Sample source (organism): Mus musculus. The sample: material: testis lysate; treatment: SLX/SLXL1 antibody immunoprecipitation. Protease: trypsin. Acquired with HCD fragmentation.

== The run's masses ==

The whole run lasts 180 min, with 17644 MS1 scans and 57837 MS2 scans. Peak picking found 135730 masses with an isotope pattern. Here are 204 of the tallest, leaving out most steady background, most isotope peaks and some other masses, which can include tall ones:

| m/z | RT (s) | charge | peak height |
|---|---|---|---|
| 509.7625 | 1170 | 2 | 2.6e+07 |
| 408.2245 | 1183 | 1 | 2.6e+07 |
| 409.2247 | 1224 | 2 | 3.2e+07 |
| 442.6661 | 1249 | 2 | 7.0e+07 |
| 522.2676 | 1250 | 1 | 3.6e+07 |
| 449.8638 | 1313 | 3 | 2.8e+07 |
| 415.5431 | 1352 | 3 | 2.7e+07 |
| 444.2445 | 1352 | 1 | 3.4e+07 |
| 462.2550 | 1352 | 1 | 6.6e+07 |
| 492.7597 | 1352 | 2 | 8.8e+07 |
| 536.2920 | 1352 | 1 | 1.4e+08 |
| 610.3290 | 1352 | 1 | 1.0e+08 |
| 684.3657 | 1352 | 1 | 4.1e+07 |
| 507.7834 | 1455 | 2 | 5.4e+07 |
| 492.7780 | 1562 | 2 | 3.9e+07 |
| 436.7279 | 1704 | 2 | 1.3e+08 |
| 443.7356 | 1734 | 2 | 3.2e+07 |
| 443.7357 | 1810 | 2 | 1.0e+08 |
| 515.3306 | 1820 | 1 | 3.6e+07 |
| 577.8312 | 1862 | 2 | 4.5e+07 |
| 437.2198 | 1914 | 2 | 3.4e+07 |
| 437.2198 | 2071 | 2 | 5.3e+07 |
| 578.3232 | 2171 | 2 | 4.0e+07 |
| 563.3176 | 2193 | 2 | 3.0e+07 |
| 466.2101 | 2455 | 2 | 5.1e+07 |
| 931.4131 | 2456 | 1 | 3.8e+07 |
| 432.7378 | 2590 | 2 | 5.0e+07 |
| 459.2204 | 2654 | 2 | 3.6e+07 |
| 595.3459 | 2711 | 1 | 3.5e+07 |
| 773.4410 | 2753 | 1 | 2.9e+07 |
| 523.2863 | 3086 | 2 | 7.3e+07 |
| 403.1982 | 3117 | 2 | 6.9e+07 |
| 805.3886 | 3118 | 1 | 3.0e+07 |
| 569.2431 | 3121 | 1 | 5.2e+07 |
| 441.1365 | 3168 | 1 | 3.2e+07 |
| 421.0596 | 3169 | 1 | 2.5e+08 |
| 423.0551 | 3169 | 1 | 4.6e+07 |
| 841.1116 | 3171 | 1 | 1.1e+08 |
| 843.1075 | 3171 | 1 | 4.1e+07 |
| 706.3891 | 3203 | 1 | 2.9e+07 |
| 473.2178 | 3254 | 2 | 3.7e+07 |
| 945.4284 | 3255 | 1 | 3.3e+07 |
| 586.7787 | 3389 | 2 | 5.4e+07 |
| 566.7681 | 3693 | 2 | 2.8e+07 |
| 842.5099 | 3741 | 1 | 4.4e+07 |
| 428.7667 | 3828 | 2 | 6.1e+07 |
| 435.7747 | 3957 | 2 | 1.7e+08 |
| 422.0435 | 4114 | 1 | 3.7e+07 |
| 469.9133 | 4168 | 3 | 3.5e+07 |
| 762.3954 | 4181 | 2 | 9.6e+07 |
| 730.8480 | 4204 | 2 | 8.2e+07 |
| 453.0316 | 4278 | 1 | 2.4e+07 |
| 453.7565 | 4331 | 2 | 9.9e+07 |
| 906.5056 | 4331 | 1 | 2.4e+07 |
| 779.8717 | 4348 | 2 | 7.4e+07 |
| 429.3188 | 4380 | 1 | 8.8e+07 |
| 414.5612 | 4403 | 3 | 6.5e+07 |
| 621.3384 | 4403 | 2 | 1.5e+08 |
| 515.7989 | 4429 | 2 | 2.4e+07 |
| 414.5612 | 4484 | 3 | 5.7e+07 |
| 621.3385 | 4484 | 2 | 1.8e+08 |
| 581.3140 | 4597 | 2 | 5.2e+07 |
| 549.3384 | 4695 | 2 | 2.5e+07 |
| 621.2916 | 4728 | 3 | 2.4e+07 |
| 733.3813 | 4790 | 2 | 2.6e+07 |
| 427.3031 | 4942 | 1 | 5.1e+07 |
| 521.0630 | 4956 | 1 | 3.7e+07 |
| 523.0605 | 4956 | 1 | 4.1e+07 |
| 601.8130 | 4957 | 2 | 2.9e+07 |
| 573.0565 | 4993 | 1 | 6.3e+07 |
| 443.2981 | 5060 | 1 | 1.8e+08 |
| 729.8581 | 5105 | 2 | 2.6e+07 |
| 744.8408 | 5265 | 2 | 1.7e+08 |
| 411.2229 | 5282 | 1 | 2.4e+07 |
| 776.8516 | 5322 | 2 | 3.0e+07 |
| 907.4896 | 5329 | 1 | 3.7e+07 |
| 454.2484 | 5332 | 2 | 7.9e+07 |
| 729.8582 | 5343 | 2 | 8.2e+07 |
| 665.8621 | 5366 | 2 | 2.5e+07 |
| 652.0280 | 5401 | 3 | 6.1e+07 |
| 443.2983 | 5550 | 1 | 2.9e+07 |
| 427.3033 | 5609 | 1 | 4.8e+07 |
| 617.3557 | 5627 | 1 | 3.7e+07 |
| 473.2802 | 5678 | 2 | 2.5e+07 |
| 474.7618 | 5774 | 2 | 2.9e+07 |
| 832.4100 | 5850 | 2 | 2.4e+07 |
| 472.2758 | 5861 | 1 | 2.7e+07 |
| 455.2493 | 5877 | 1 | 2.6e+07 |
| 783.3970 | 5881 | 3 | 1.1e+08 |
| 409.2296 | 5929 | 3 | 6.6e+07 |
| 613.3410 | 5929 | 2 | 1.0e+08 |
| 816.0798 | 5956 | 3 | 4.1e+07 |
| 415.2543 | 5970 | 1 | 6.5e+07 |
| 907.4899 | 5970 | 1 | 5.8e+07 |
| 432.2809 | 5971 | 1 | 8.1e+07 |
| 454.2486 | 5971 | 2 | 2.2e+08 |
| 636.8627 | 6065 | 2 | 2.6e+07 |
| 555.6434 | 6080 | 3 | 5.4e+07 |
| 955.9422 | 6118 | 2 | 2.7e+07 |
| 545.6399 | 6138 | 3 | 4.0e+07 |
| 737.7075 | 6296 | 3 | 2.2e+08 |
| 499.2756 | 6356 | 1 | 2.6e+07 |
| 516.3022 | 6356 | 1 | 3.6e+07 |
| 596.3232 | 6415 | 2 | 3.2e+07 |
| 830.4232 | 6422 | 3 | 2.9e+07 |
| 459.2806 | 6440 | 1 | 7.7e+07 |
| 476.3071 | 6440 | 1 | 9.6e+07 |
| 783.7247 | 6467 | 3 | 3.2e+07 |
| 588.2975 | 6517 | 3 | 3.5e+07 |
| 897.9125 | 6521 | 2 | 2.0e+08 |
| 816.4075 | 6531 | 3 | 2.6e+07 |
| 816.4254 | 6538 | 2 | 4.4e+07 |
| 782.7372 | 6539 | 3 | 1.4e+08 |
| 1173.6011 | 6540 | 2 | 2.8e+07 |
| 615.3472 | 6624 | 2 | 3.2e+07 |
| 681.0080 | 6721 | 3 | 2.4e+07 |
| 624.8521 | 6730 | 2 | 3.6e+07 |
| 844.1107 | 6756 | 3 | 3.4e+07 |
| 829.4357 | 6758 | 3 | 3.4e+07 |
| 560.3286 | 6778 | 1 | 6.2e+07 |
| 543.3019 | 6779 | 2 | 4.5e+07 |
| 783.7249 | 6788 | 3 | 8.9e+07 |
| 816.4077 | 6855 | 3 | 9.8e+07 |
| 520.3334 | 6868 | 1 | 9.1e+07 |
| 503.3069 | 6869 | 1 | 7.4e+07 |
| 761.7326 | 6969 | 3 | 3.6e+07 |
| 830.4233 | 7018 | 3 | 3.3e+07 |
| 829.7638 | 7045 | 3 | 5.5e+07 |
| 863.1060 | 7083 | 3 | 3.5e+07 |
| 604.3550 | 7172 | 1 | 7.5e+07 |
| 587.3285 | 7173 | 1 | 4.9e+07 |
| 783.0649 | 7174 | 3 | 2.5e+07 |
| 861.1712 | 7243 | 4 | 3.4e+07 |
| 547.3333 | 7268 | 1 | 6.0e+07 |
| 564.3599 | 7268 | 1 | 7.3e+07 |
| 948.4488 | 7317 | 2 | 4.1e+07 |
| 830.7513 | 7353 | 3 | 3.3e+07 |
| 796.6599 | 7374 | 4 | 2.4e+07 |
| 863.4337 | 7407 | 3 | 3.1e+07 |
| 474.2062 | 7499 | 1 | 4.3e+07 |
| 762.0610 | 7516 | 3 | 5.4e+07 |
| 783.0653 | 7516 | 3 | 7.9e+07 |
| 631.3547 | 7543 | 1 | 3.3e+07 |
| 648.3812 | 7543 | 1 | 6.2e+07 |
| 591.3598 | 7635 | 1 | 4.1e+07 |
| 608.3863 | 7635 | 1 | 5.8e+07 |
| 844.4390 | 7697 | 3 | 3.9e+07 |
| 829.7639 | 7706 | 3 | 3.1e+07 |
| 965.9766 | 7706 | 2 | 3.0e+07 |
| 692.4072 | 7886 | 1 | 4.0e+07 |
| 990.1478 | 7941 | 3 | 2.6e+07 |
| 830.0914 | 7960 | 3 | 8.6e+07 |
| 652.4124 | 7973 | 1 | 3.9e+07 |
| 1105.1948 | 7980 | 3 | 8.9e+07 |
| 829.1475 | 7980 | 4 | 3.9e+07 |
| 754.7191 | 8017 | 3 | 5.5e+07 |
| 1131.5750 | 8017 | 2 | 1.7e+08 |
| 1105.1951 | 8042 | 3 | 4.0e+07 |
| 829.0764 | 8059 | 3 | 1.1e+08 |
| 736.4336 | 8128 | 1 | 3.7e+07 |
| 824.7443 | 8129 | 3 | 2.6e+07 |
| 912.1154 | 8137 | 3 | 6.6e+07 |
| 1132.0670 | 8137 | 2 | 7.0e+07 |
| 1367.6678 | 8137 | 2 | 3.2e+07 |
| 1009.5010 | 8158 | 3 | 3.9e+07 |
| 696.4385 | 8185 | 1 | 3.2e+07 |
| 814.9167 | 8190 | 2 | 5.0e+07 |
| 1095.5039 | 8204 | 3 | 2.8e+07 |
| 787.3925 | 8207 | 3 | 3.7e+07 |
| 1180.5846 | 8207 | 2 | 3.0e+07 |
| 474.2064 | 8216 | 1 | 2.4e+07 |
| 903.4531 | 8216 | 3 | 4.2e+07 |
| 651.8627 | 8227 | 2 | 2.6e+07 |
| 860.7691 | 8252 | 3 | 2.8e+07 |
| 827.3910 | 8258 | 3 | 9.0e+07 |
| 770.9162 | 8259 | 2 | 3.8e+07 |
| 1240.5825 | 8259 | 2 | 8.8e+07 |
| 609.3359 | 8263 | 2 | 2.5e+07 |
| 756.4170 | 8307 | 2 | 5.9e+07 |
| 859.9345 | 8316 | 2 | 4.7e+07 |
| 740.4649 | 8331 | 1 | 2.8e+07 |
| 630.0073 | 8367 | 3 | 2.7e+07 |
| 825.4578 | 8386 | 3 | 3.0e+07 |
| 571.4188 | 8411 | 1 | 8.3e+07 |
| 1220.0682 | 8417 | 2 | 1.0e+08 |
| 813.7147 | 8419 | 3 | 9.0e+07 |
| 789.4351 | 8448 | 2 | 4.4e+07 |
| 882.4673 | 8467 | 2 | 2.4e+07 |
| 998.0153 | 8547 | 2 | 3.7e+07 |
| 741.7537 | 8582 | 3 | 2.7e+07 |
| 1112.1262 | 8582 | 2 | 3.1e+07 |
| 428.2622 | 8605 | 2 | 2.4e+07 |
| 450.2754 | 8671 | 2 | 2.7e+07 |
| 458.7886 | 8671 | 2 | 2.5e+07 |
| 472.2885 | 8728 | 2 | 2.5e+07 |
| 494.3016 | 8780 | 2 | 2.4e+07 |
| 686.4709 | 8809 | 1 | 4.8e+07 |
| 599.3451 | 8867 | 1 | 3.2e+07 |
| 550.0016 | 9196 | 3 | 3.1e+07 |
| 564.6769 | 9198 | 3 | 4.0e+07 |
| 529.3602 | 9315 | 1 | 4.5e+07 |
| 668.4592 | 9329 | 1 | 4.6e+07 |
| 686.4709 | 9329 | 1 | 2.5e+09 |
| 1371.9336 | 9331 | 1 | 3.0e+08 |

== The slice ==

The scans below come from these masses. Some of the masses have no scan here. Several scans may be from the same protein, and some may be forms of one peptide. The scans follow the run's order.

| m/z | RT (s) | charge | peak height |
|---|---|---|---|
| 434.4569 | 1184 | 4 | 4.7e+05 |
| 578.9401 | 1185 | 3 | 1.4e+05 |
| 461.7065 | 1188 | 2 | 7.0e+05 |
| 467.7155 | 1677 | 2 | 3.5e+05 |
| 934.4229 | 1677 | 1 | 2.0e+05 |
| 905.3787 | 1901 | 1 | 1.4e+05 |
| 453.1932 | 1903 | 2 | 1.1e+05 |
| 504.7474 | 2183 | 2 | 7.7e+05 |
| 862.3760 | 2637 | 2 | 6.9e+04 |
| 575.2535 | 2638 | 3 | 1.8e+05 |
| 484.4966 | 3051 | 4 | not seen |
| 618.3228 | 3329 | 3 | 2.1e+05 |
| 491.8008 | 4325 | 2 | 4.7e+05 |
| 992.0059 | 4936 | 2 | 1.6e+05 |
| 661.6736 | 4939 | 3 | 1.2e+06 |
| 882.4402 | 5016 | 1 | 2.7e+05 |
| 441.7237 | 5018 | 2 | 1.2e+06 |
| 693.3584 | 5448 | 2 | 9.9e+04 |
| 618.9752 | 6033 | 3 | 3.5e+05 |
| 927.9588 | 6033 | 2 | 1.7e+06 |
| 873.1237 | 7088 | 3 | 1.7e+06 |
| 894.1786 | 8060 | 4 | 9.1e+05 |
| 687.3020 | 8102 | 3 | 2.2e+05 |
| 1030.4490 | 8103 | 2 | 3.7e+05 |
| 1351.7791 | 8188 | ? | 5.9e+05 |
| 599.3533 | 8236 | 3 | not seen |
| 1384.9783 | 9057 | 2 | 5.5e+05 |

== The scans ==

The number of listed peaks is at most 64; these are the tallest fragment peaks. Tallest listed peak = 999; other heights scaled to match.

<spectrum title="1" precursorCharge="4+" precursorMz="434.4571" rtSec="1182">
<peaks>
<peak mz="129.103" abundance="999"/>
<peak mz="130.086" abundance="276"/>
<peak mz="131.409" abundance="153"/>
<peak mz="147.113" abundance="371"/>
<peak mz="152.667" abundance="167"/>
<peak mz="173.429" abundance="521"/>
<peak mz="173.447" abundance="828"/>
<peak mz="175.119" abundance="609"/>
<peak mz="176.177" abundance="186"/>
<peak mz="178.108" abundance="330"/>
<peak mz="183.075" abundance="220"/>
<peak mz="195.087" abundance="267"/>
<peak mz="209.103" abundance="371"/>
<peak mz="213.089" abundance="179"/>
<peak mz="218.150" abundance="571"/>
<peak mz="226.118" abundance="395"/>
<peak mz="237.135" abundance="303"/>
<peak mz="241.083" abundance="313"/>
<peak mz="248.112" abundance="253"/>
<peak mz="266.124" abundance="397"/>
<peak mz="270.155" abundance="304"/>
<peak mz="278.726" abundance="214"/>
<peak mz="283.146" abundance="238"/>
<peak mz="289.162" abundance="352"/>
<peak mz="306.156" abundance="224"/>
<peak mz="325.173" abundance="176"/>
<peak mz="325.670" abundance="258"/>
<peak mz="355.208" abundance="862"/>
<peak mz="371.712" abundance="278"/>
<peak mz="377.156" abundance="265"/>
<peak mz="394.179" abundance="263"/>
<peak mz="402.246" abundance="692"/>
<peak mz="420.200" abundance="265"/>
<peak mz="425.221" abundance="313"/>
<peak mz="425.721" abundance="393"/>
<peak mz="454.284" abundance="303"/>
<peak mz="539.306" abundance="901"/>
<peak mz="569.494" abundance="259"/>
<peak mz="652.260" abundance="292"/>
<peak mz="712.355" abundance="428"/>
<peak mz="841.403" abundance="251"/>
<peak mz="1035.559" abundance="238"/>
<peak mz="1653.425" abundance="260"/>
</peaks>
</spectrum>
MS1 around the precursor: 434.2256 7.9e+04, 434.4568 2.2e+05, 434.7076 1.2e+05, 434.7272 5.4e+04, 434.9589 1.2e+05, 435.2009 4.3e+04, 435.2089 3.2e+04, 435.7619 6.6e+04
Ions assigned: 147.113 y1 | 218.150 y2 | 355.208 y3 | 178.108 y3++ | 454.284 y4 | 712.355 y6 | 841.403 y7 | 266.124 b3 | 394.179 b4 | 652.260 b6 | 129.103 y1-H2O | 130.086 y1-NH3 | 248.112 b3-H2O | 377.156 b4-NH3
Match: AGHQEENKEEEVHAK
Estimated confidence: 99%
Could also be: none close
From: Zinc finger B-box domain-containing protein 1 (Zbbx, Q0P5X5)

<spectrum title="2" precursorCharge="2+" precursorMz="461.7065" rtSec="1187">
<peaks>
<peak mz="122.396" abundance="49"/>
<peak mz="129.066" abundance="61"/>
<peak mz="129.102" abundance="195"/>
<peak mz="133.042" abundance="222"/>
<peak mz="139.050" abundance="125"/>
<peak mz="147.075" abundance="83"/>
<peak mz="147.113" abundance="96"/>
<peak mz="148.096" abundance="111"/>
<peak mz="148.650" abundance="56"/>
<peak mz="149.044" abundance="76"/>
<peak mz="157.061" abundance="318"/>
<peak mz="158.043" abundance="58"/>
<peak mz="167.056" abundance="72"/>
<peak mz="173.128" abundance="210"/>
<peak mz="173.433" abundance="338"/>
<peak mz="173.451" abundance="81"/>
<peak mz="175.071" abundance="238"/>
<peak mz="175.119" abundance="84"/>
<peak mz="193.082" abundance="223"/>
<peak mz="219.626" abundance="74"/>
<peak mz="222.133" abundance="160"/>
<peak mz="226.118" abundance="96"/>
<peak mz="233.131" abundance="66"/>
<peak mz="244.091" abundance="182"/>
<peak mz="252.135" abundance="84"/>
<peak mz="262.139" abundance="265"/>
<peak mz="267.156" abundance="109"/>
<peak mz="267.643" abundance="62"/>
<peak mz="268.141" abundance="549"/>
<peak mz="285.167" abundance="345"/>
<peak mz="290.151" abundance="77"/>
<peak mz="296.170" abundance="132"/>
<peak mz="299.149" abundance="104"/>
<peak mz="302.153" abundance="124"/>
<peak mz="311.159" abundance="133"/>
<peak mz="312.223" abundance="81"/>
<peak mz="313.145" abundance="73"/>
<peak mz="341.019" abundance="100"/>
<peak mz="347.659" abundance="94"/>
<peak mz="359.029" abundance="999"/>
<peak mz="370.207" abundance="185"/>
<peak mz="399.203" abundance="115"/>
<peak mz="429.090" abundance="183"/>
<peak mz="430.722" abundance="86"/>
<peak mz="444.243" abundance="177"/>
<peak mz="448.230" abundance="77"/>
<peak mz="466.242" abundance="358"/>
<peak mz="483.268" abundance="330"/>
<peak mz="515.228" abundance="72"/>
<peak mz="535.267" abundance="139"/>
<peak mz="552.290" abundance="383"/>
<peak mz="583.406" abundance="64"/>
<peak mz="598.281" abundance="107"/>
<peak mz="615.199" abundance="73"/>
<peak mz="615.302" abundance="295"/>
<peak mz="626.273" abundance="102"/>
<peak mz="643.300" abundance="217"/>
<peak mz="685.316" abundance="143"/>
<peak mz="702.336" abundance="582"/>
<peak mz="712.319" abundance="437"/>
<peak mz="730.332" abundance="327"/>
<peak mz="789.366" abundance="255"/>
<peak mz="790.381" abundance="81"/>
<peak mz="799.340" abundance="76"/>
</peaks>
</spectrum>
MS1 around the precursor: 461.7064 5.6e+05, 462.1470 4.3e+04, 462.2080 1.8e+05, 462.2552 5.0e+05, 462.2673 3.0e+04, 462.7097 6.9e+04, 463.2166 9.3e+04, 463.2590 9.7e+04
Ions assigned: 193.082 y2 | 285.167 b2 | 483.268 b4 | 643.300 b5 | 730.332 b6 | 175.071 y2-H2O | 267.156 b2-H2O | 268.141 b2-NH3 | 466.242 b4-NH3 | 233.131 b4-H2O++ | 626.273 b5-NH3 | 313.145 b5-H2O++ | 712.319 b6-H2O | 615.302 a5 | 702.336 a6 | 133.042 C(cam) immonium
Match: QRPTC(+57.02)SSS
Estimated confidence: 95%
Could also be: none close
From: Seipin (Bscl2, Q9Z2E9)

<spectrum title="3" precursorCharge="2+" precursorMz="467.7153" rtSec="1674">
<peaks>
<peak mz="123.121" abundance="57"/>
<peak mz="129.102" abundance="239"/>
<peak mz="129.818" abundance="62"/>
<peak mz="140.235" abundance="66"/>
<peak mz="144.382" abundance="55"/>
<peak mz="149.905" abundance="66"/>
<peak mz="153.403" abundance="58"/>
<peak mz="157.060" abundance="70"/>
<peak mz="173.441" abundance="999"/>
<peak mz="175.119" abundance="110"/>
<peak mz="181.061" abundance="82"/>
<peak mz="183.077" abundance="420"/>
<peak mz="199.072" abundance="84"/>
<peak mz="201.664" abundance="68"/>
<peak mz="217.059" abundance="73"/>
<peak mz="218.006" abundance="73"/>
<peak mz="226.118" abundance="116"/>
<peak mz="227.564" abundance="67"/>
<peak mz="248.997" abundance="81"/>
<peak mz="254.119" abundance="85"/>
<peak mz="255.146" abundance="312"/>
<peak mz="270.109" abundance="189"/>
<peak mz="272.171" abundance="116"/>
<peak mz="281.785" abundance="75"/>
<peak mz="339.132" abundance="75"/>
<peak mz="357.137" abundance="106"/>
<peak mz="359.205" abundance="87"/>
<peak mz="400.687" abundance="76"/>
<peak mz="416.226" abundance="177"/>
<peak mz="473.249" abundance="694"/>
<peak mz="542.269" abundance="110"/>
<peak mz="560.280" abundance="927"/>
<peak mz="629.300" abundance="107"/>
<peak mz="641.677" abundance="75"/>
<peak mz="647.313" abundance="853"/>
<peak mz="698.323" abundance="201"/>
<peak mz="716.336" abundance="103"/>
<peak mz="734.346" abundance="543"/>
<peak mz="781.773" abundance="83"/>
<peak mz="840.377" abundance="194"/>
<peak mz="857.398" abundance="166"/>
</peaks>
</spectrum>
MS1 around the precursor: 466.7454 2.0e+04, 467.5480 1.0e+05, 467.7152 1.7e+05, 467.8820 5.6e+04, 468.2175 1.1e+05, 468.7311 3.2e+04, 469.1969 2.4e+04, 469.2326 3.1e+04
Ions assigned: 175.119 y1 | 272.171 y2 | 359.205 y3 | 416.226 y4 | 473.249 y5 | 560.280 y6 | 647.313 y7 | 734.346 y8 | 255.146 y2-NH3 | 542.269 y6-H2O | 629.300 y7-H2O | 716.336 y8-H2O | 183.077 b2-H2O | 270.109 b3-H2O
Match: (+42.01)-SASSSGGSPR
Estimated confidence: 99%
Could also be: none close
From: Outer dense fiber protein 2 (Odf2, A3KGV1)

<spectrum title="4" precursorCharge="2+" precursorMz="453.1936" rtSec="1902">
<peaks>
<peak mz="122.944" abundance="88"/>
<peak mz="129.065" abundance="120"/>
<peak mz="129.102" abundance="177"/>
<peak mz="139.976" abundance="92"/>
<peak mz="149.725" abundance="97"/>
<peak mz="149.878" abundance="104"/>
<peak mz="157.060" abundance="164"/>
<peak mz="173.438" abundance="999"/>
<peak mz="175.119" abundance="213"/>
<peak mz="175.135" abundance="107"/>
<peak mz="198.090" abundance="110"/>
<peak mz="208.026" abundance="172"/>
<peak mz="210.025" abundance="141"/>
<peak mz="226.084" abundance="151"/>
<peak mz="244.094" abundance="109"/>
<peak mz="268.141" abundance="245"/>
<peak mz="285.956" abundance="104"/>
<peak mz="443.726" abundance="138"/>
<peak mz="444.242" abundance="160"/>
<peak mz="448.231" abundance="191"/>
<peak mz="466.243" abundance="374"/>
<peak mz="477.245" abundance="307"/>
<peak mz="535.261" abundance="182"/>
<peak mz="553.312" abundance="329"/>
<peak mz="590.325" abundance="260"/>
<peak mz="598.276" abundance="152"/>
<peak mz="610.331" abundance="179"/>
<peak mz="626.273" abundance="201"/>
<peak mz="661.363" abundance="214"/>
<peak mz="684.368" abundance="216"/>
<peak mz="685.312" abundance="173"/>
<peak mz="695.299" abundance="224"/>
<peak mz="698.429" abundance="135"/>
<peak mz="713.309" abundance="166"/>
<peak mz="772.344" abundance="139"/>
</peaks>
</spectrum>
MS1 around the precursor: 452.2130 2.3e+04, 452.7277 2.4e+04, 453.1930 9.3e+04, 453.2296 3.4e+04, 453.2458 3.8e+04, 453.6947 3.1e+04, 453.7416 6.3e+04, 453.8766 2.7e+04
Relative to scan 2, this peptide measures about 17.03 Da lighter. Moved by the same mass: that scan's b2 to 268.141, b4 to 466.243, b5 to 626.273, b6 to 713.309.
Ions assigned: 268.141 b2 | 466.243 b4 | 626.273 b5 | 713.309 b6 | 448.231 b4-H2O | 695.299 b6-H2O | 598.276 a5 | 685.312 a6
Match: (-17.03)-QRPTC(+57.02)SSS
Estimated confidence: 95%
Could also be: none close
From: Seipin (Bscl2, Q9Z2E9)

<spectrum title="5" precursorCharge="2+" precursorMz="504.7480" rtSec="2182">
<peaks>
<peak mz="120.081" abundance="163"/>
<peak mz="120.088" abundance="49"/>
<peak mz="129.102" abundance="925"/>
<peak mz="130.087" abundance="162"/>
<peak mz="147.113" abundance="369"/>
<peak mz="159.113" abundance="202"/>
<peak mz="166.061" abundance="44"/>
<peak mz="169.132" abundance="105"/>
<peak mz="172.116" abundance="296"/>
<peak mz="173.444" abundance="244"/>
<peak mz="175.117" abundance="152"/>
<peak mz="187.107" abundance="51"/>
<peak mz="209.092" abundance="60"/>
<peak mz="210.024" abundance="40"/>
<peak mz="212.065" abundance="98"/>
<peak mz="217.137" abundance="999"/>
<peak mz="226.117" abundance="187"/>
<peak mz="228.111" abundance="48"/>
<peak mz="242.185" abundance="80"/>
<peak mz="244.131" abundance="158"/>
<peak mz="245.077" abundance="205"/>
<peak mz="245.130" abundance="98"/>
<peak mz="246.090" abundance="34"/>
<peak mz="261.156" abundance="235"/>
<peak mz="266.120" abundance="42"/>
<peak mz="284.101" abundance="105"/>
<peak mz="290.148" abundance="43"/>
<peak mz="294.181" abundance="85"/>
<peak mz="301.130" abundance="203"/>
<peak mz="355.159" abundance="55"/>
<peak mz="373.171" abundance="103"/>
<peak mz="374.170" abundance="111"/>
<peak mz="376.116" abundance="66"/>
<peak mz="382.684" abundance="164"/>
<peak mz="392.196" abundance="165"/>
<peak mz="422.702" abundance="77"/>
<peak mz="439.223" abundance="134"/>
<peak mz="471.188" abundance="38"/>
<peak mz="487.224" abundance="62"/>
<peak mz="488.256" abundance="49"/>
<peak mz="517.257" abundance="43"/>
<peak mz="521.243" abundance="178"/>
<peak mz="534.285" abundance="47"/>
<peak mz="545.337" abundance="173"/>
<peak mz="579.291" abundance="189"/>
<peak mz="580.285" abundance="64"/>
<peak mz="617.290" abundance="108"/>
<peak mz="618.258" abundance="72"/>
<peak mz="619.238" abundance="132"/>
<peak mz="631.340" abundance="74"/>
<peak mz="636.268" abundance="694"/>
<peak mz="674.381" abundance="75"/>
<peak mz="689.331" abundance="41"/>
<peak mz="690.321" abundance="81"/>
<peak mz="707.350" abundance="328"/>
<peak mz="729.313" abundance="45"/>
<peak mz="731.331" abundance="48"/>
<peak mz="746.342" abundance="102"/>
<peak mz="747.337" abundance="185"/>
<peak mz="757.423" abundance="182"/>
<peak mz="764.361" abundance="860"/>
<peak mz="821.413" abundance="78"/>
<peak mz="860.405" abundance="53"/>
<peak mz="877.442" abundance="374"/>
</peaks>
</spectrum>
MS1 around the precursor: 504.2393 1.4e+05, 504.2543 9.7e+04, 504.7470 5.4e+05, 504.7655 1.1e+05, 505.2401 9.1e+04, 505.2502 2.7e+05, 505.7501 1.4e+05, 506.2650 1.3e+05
Ions assigned: 147.113 y1 | 261.156 y2 | 392.196 y3 | 521.243 y4 | 636.268 y5 | 764.361 y6 | 382.684 y6++ | 877.442 y7 | 439.223 y7++ | 245.130 b2 | 488.256 b4 | 617.290 b5 | 129.102 y1-H2O | 130.087 y1-NH3 | 244.131 y2-NH3 | 618.258 y5-H2O | 619.238 y5-NH3 | 746.342 y6-H2O | 747.337 y6-NH3 | 374.170 y6-NH3++ | 860.405 y7-NH3 | 217.137 a2 | 242.185 int(LK) | 245.077 int(DE) | 246.090 int(MN) | 355.159 int(KDE-H2O) | 373.171 int(KDE) | 376.116 int(DEM)
Match: MLKDEMNK
Estimated confidence: 99%
Could also be: none close
From: Outer dense fiber protein 2 (Odf2, A3KGV1)

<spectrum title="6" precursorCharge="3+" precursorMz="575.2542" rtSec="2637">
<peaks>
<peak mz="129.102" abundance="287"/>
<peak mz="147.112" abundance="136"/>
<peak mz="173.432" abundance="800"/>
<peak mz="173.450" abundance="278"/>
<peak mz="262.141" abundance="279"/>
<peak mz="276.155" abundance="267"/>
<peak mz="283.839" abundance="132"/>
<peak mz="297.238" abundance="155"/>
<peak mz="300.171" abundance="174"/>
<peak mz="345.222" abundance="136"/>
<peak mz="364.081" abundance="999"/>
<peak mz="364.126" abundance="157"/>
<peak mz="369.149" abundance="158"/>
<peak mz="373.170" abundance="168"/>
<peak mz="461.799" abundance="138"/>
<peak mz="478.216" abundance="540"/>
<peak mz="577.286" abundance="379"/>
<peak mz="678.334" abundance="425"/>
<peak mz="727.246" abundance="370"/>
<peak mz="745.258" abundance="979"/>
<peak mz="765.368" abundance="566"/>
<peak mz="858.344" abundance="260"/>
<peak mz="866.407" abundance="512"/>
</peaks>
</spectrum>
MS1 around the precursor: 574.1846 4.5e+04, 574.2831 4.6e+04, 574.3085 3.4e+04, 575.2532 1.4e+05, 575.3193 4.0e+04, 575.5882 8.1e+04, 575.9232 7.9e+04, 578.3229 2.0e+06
Ions assigned: 147.112 y1 | 262.141 y2 | 478.216 y4 | 577.286 y5 | 678.334 y6 | 765.368 y7 | 866.407 y8 | 369.149 b4 | 745.258 b7 | 858.344 b8 | 129.102 y1-H2O | 373.170 y3-H2O | 727.246 b7-H2O | 364.126 b7-H2O++
Match: GSHSC(+57.02)SEITSTVSEDK
Estimated confidence: 99%
Could also be: none close
From: Zinc finger B-box domain-containing protein 1 (Zbbx, Q0P5X5)

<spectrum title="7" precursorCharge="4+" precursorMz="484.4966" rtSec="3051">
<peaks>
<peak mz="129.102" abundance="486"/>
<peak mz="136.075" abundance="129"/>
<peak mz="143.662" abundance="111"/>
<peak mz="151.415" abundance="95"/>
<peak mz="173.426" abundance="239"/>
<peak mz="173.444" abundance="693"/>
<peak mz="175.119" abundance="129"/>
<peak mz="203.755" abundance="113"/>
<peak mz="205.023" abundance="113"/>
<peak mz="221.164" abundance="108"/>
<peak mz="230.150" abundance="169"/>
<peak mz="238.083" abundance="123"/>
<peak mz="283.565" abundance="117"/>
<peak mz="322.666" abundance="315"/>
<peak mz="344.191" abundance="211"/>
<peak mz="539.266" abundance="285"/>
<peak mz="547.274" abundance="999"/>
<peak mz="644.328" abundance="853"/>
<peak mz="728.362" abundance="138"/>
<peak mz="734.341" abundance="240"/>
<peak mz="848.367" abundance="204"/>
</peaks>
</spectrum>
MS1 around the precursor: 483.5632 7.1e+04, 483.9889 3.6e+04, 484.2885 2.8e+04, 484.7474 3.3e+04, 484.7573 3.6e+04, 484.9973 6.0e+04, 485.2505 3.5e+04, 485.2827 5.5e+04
Ions assigned: 547.274 y5 | 644.328 y6 | 322.666 y6++ | 230.150 b2 | 344.191 b3 | 539.266 b9++ | 129.102 y1-H2O
Match: TKNPPHC(+57.02)LEITPPSSEK
Estimated confidence: 90%
Could also be: none close
From: a variant or close relative of Outer dense fiber protein 2 (Odf2, A3KGV1)

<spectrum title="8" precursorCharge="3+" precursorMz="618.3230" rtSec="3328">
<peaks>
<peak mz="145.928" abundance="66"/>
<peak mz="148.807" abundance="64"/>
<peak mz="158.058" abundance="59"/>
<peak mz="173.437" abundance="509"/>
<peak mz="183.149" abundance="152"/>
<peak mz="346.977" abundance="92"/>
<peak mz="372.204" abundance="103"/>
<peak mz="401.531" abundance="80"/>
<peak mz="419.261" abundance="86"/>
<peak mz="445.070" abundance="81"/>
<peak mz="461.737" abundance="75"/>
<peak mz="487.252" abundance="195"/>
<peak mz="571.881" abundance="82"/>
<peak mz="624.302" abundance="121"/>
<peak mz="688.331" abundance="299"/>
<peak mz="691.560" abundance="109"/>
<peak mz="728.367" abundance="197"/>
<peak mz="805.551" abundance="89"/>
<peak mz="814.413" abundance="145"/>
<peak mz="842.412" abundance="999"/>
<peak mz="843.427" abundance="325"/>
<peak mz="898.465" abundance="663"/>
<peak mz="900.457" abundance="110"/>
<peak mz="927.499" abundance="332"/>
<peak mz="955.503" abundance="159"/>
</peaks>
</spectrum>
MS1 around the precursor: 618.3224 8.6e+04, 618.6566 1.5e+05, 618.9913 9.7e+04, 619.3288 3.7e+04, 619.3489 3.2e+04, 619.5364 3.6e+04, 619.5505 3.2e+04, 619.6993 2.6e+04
Ions assigned: 487.252 y4 | 688.331 y6 | 898.465 y8 | 372.204 b3 | 728.367 b7 | 842.412 b8 | 955.503 b9 | 814.413 a8 | 927.499 a9 | 624.302 int(PISNPD)
Match: SQRPSTANIPISNPDQK
Estimated confidence: 90%
Could also be: none close
From: Zinc finger B-box domain-containing protein 1 (Zbbx, Q0P5X5)

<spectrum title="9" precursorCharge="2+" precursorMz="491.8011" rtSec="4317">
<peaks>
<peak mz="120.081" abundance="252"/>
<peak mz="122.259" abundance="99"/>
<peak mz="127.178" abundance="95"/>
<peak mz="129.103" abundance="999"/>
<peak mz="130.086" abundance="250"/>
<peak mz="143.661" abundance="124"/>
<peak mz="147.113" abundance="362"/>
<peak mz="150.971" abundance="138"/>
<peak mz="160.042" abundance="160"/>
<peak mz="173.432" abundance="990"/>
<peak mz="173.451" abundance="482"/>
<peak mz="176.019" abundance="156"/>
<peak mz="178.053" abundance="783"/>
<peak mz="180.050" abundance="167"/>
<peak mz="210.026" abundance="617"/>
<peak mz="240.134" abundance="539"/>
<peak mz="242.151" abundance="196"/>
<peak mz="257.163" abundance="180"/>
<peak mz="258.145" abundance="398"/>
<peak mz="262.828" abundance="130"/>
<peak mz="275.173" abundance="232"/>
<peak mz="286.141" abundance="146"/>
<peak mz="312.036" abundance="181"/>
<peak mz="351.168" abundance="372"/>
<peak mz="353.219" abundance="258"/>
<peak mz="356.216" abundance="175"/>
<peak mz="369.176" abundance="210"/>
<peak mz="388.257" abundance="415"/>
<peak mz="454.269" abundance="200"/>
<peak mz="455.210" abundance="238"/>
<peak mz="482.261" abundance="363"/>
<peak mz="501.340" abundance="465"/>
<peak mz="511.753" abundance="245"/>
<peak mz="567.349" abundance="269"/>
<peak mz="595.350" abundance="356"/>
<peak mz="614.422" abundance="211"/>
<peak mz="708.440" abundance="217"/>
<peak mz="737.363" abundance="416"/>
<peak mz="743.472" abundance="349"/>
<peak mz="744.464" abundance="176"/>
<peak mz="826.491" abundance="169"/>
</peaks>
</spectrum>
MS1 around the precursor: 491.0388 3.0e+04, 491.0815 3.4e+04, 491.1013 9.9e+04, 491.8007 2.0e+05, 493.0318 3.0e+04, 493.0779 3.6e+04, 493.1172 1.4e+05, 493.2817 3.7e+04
Ions assigned: 147.113 y1 | 275.173 y2 | 388.257 y3 | 501.340 y4 | 614.422 y5 | 743.472 y6 | 240.134 b2 | 369.176 b3 | 482.261 b4 | 595.350 b5 | 708.440 b6 | 129.103 y1-H2O | 130.086 y1-NH3 | 257.163 y2-H2O | 258.145 y2-NH3 | 351.168 b3-H2O | 454.269 a4 | 567.349 a5 | 356.216 int(ELL)
Match: (-17.03)-QKELLLQK
Estimated confidence: 99%
Could also be: none close
From: Outer dense fiber protein 2 (Odf2, A3KGV1)

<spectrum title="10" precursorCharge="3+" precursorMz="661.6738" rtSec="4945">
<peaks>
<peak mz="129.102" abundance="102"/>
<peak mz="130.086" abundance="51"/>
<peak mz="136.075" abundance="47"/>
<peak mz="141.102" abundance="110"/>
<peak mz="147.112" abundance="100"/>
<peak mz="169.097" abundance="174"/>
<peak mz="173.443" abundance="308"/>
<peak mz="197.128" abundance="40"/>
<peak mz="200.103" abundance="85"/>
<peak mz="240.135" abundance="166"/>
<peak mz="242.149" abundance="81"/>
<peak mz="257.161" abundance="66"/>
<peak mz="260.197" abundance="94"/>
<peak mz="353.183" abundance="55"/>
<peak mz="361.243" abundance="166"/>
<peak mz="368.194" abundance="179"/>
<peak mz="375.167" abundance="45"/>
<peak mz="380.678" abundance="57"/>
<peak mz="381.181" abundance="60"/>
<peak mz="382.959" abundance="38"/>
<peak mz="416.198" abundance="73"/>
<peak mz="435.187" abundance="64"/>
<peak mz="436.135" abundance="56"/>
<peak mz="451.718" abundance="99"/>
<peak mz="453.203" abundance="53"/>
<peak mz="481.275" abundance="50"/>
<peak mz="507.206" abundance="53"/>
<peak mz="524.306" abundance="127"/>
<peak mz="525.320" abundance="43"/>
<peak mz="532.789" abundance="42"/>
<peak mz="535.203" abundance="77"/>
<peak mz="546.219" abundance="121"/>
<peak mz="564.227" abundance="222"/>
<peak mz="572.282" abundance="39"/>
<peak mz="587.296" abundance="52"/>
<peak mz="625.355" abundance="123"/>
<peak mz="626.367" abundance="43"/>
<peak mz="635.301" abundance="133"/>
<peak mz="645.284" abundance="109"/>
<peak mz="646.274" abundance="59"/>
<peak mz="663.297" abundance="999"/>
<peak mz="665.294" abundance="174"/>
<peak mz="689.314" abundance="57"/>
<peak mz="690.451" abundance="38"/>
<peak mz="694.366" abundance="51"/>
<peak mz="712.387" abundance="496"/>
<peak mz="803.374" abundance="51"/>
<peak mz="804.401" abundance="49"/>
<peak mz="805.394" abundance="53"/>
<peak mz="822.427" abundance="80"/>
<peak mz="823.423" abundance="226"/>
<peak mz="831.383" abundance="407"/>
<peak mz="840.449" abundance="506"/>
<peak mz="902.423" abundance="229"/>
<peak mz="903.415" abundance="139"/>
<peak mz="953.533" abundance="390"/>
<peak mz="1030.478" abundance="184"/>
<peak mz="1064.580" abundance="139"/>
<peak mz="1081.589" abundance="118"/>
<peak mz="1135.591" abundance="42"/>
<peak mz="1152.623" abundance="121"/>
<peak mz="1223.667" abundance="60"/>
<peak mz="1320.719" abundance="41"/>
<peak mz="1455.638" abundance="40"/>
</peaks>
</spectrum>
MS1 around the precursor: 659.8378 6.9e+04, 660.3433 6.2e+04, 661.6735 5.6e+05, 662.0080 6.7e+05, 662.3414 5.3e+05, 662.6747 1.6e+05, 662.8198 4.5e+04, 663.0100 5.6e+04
Ions assigned: 147.112 y1 | 260.197 y2 | 361.243 y3 | 524.306 y4 | 625.355 y5 | 712.387 y6 | 840.449 y7 | 953.533 y8 | 1081.589 y9 | 1152.623 y10 | 1223.667 y11 | 1320.719 y12 | 564.227 b5 | 663.297 b6 | 380.678 b7++ | 831.383 b8 | 416.198 b8++ | 902.423 b9 | 451.718 b9++ | 1030.478 b10 | 572.282 b11++ | 129.102 y1-H2O | 130.086 y1-NH3 | 694.366 y6-H2O | 822.427 y7-H2O | 823.423 y7-NH3 | 532.789 y9-NH3++ | 1135.591 y10-NH3 | 546.219 b5-H2O | 645.284 b6-H2O | 646.274 b6-NH3 | 803.374 b15-NH3++ | 635.301 a6 | 141.102 int(PA-CO) | 169.097 int(PA) | 197.128 int(VP) | 200.103 int(AQ) | 240.135 int(PAA) | 242.149 int(QL) | 368.194 int(PAAQ) | 375.167 int(GSMV) | 436.135 int(C(+57.02)GSM) | 481.275 int(PAAQL) | 136.075 Y immonium
Match: KC(+57.02)GSMVPAAQLQSTYTLK
Estimated confidence: 99%
Could also be: none close
From: Tudor domain-containing protein 6 (Tdrd6, F2Z429)

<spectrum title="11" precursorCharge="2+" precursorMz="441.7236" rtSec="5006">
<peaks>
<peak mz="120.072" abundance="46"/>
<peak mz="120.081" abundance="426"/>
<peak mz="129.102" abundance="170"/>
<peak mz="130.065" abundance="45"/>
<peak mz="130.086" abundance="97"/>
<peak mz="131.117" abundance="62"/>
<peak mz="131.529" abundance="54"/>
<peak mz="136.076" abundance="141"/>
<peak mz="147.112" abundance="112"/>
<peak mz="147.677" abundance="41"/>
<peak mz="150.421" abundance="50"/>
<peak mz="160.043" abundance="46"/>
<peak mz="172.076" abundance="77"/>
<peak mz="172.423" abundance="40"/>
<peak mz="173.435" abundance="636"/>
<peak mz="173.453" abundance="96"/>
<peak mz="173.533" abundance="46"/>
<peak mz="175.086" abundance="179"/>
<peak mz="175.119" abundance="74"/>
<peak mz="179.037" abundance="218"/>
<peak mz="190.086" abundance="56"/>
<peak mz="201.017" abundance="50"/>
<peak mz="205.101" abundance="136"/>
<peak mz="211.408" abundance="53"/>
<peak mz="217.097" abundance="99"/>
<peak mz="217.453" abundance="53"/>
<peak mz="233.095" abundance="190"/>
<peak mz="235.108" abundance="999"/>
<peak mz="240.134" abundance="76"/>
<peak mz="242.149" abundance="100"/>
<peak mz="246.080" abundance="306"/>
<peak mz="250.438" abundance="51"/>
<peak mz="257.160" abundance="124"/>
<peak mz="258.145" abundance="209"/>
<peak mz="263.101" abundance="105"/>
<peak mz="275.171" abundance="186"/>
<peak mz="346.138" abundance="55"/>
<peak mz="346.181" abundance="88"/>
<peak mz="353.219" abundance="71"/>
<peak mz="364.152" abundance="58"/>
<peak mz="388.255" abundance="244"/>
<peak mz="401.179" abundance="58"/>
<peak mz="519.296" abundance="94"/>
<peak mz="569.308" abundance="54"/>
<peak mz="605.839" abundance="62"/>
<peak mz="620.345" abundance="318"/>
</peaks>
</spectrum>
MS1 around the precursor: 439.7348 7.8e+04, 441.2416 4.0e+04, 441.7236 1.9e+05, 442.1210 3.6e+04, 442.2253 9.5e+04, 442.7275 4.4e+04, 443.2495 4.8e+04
Ions assigned: 147.112 y1 | 275.171 y2 | 388.255 y3 | 519.296 y4 | 620.345 y5 | 263.101 b2 | 364.152 b3 | 129.102 y1-H2O | 130.086 y1-NH3 | 257.160 y2-H2O | 258.145 y2-NH3 | 346.138 b3-H2O | 235.108 a2 | 205.101 int(TM-CO) | 233.095 int(TM) | 242.149 int(LQ) | 346.181 int(TML) | 120.081 F immonium
Match: DFTMLQK
Estimated confidence: 99%
Could also be: none close
From: Outer dense fiber protein 2 (Odf2, A3KGV1)

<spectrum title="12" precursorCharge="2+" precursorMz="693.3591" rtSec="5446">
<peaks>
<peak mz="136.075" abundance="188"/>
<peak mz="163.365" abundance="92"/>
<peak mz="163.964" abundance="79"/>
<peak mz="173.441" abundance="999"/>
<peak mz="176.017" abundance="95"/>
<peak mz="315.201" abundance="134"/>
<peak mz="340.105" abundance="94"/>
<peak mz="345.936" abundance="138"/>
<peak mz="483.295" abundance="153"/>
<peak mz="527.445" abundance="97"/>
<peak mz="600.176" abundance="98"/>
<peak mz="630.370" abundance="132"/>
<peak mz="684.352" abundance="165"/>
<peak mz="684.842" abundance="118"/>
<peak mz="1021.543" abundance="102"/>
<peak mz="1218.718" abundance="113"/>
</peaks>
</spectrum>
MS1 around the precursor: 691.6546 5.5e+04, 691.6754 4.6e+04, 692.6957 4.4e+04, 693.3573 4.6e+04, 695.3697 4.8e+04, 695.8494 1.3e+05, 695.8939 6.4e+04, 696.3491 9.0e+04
Ions assigned: 315.201 y3 | 483.295 y5 | 684.352 precursor-H2O++ | 684.842 precursor-NH3++ | 136.075 Y immonium
Match: TTYVQFYPAPAK
Estimated confidence: 60%
Could also be: none close
From: Cilia- and flagella-associated protein 221 (Cfap221, A9Q751), if the peptide is right

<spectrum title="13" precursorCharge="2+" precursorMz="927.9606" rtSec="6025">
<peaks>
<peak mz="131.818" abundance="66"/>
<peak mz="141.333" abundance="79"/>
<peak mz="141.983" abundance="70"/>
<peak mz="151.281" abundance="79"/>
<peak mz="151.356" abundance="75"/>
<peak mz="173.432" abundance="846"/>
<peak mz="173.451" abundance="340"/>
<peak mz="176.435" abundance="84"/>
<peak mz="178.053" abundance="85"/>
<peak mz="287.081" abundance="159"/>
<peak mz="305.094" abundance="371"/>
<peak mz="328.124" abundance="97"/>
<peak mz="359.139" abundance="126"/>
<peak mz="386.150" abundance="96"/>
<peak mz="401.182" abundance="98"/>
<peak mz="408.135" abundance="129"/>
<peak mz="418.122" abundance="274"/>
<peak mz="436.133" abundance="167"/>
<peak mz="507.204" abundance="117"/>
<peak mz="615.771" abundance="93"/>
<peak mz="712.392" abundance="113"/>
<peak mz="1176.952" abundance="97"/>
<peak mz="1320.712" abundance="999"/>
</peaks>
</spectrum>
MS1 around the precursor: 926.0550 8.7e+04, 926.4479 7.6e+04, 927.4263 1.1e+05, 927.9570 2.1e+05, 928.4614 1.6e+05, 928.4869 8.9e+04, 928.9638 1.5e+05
Against scan 10, this peptide measures about 128.09 Da lighter. Recurring here: that scan's y6 and y12. Shifted by that mass: that scan's b5 to 436.133 (b4 here).
Ions assigned: 712.392 y6 | 1320.712 y12 | 305.094 b3 | 436.133 b4 | 287.081 b3-H2O | 418.122 b4-H2O | 408.135 a4
Match: C(+57.02)GSMVPAAQLQSTYTLK
Estimated confidence: 90%
Could also be: none close
From: Tudor domain-containing protein 6 (Tdrd6, F2Z429)

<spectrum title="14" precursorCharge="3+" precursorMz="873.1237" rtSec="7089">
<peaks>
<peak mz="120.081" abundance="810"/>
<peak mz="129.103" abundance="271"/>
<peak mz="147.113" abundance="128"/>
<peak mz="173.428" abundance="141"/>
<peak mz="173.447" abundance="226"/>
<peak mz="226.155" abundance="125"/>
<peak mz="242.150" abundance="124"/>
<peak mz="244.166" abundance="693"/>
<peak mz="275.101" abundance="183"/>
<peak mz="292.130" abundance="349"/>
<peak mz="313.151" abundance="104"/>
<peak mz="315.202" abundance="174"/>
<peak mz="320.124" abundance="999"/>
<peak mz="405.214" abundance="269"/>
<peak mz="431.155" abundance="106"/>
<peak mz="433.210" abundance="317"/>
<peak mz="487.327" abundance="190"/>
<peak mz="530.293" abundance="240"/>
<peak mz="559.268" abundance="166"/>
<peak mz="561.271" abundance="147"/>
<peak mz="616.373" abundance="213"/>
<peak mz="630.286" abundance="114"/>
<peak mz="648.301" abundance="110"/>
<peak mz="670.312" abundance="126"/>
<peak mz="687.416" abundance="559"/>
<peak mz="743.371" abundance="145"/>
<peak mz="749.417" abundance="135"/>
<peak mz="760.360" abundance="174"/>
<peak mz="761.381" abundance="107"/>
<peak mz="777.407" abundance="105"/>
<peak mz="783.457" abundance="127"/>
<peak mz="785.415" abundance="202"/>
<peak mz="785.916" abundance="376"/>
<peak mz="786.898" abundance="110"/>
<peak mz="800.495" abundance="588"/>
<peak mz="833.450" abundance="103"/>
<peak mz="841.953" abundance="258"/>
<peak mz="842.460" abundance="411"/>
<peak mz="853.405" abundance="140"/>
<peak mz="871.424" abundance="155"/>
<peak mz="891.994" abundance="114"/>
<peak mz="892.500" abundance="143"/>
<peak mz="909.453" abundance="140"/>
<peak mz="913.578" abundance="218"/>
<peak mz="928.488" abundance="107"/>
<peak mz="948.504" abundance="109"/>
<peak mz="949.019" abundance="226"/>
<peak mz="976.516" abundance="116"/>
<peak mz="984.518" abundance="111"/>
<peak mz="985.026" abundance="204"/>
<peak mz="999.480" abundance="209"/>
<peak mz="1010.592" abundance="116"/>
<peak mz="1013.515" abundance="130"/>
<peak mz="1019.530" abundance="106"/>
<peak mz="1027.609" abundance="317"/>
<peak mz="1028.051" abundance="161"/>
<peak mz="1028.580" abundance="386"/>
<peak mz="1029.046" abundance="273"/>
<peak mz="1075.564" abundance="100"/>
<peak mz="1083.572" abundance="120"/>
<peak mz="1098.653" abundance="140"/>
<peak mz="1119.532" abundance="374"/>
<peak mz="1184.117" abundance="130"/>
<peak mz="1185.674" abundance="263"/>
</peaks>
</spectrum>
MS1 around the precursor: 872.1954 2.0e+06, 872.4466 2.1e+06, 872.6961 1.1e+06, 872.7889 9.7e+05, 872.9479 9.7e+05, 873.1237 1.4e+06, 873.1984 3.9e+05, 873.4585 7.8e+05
Ions assigned: 147.113 y1 | 487.327 y4 | 244.166 y4++ | 616.373 y5 | 687.416 y6 | 892.500 y16++ | 129.103 y1-H2O
Match: GASGIPTSYSAYYNISVAKAELLNK
Estimated confidence: 50%
Could also be: none close
From: Protein Shroom4 (Shroom4, Q1W617), if the peptide is right

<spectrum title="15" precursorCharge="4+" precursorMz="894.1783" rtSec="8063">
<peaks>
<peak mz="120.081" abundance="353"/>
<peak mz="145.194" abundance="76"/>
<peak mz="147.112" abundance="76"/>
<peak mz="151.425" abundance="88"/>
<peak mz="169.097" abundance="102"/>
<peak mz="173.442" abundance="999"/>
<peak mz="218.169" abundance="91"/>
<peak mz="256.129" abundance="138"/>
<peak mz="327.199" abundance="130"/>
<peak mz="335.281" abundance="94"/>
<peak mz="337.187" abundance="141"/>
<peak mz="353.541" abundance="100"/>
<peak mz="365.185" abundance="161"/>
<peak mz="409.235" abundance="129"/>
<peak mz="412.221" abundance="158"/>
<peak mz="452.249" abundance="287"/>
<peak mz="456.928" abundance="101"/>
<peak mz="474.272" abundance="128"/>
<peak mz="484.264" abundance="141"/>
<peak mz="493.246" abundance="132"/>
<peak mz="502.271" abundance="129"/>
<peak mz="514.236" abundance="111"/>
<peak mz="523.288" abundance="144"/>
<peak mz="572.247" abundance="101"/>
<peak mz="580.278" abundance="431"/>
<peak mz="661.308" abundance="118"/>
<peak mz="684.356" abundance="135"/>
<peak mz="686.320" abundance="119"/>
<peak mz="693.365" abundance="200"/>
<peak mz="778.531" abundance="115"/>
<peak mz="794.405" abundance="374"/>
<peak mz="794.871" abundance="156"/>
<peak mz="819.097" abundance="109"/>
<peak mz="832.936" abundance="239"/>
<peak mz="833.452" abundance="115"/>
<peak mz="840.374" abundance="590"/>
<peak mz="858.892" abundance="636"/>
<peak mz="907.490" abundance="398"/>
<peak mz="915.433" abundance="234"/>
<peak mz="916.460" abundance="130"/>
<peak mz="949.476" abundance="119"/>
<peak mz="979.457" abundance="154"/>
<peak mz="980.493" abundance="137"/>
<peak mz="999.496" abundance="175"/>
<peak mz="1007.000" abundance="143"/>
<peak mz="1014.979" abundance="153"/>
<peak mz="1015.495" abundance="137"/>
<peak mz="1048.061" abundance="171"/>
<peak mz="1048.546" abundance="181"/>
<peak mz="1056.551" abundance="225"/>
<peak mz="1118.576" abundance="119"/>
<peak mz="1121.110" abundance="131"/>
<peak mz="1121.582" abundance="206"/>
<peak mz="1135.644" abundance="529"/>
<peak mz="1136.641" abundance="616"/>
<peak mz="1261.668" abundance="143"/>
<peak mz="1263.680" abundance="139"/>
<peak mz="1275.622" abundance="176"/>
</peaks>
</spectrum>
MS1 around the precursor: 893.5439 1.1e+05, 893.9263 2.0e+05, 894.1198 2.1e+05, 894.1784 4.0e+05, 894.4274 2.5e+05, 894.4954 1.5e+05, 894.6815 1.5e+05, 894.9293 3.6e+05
Ions assigned: 147.112 y1 | 365.185 y3 | 493.246 y4 | 580.278 y5 | 693.365 y6 | 794.405 y7 | 907.490 y8 | 412.221 b4 | 840.374 b8 | 686.320 b13++ | 858.892 b16++ | 915.433 b17++ | 979.457 b18++ | 1014.979 b19++ | 572.247 b11-H2O++ | 120.081 F immonium
Match: KPADPSEDPHSLPSEELQAFNDNFLTLSQMSK isolated at M+1
Estimated confidence: 90%
Could also be: none close
From: Zinc finger B-box domain-containing protein 1 (Zbbx, Q0P5X5)

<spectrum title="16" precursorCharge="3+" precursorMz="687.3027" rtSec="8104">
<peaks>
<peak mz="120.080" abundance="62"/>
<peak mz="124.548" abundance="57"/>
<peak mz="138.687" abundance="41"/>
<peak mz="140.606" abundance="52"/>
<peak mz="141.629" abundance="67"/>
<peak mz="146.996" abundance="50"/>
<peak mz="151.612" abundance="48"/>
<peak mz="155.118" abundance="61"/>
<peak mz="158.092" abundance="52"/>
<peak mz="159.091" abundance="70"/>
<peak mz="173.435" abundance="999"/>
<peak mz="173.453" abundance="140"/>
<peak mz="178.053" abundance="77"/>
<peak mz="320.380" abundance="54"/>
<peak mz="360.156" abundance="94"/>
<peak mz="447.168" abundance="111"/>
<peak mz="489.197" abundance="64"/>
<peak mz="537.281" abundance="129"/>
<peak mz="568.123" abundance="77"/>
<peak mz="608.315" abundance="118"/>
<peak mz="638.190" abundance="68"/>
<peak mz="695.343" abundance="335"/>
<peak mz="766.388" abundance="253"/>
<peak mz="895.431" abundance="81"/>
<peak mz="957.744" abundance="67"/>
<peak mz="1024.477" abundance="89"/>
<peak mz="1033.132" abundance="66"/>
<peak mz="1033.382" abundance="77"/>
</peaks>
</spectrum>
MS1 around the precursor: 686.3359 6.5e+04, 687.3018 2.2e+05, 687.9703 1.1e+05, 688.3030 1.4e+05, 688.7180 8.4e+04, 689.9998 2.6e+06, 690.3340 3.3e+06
Ions assigned: 537.281 y4 | 608.315 y5 | 766.388 y7 | 895.431 y8 | 1024.477 y9 | 158.092 y1-NH3 | 360.156 int(PFD) | 489.197 int(PFDE) | 120.080 F immonium | 159.091 W immonium
Match: VMWEMPFDEEASAQSFR
Estimated confidence: 90%
Could also be: none close
From: Zinc finger B-box domain-containing protein 1 (Zbbx, Q0P5X5)

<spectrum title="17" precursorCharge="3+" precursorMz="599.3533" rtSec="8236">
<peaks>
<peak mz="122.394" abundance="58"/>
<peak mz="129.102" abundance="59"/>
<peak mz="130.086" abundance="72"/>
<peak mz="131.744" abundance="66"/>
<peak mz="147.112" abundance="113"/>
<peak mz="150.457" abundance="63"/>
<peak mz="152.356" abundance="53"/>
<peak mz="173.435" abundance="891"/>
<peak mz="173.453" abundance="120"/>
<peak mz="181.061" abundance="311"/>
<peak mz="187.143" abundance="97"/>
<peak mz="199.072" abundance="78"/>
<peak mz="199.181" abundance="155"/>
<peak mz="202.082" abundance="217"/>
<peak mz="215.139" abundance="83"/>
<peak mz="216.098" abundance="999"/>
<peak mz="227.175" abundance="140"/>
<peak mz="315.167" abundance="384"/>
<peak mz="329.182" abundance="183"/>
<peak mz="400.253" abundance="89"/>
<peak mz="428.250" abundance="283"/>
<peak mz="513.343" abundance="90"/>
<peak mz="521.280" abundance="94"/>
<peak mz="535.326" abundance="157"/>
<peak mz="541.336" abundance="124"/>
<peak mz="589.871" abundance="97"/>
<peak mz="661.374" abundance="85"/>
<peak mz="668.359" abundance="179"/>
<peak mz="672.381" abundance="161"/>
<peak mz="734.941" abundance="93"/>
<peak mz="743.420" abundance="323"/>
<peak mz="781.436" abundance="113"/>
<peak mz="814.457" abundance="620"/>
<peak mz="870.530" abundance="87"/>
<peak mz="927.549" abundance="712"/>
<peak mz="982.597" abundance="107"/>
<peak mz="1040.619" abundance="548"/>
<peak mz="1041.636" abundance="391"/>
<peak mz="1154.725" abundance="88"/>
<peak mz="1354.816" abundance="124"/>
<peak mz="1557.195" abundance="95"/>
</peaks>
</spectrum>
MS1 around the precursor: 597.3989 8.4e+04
Ions assigned: 147.112 y1 | 535.326 y4 | 672.381 y5 | 743.420 y6 | 814.457 y7 | 927.549 y8 | 1040.619 y9 | 216.098 b2 | 329.182 b3 | 982.597 b9 | 129.102 y1-H2O | 130.086 y1-NH3 | 199.072 b2-NH3 | 199.181 int(IL-CO) | 202.082 int(SN) | 227.175 int(IL) | 315.167 int(LSN) | 428.250 int(ILSN)
Match: SQILSNILIAAHQFIK
Estimated confidence: 99%
Could also be: none close
From: Zinc finger B-box domain-containing protein 1 (Zbbx, Q0P5X5)

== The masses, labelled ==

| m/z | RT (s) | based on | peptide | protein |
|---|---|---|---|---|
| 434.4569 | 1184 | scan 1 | AGHQEENKEEEVHAK | Zbbx |
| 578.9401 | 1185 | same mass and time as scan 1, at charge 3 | AGHQEENKEEEVHAK | Zbbx |
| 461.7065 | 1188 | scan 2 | QRPTC(+57.02)SSS | Bscl2 |
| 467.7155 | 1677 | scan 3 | (+42.01)-SASSSGGSPR | Odf2 |
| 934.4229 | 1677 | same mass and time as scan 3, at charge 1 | (+42.01)-SASSSGGSPR | Odf2 |
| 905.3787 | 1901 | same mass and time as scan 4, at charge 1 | (-17.03)-QRPTC(+57.02)SSS | Bscl2 |
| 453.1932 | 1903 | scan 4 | (-17.03)-QRPTC(+57.02)SSS | Bscl2 |
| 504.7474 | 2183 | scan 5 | MLKDEMNK | Odf2 |
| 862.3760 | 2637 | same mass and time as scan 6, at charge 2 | GSHSC(+57.02)SEITSTVSEDK | Zbbx |
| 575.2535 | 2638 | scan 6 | GSHSC(+57.02)SEITSTVSEDK | Zbbx |
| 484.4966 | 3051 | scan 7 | TKNPPHC(+57.02)LEITPPSSEK | a variant or close relative of Odf2 |
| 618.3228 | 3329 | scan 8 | SQRPSTANIPISNPDQK | Zbbx |
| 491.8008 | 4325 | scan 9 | (-17.03)-QKELLLQK | Odf2 |
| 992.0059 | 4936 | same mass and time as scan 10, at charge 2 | KC(+57.02)GSMVPAAQLQSTYTLK | Tdrd6 |
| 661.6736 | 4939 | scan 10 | KC(+57.02)GSMVPAAQLQSTYTLK | Tdrd6 |
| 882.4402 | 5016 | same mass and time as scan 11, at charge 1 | DFTMLQK | Odf2 |
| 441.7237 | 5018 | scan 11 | DFTMLQK | Odf2 |
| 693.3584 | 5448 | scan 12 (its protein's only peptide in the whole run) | TTYVQFYPAPAK (uncertain) | Cfap221, if the peptide is right (rests on one peptide) |
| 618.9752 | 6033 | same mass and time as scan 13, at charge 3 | C(+57.02)GSMVPAAQLQSTYTLK | Tdrd6 |
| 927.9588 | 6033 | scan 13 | C(+57.02)GSMVPAAQLQSTYTLK | Tdrd6 |
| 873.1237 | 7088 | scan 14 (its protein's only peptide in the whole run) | GASGIPTSYSAYYNISVAKAELLNK (only a guess) | Shroom4, if the peptide is right (rests on one peptide) |
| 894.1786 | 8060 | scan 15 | KPADPSEDPHSLPSEELQAFNDNFLTLSQMSK isolated at M+1 | Zbbx |
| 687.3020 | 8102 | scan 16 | VMWEMPFDEEASAQSFR | Zbbx |
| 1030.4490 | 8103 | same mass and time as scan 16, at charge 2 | VMWEMPFDEEASAQSFR | Zbbx |
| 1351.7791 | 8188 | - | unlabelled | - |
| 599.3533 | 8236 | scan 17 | SQILSNILIAAHQFIK | Zbbx |
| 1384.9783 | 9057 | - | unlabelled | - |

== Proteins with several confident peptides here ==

- Scans 1, 6, 8, 15, 16 and 17: 6 peptides of Zinc finger B-box domain-containing protein 1 (Zbbx, Q0P5X5). These scans cover residues 62-77, 126-142, 150-164, 492-507, 547-563 and 627-658 of its 716 residues.
- Scans 3, 5, 7, 9 and 11: 5 peptides of Outer dense fiber protein 2 (Odf2, A3KGV1) or of its close relatives.
- Scans 10 and 13: 2 peptides of Tudor domain-containing protein 6 (Tdrd6, F2Z429). These scans cover residues 2010-2027 of its 2135 residues.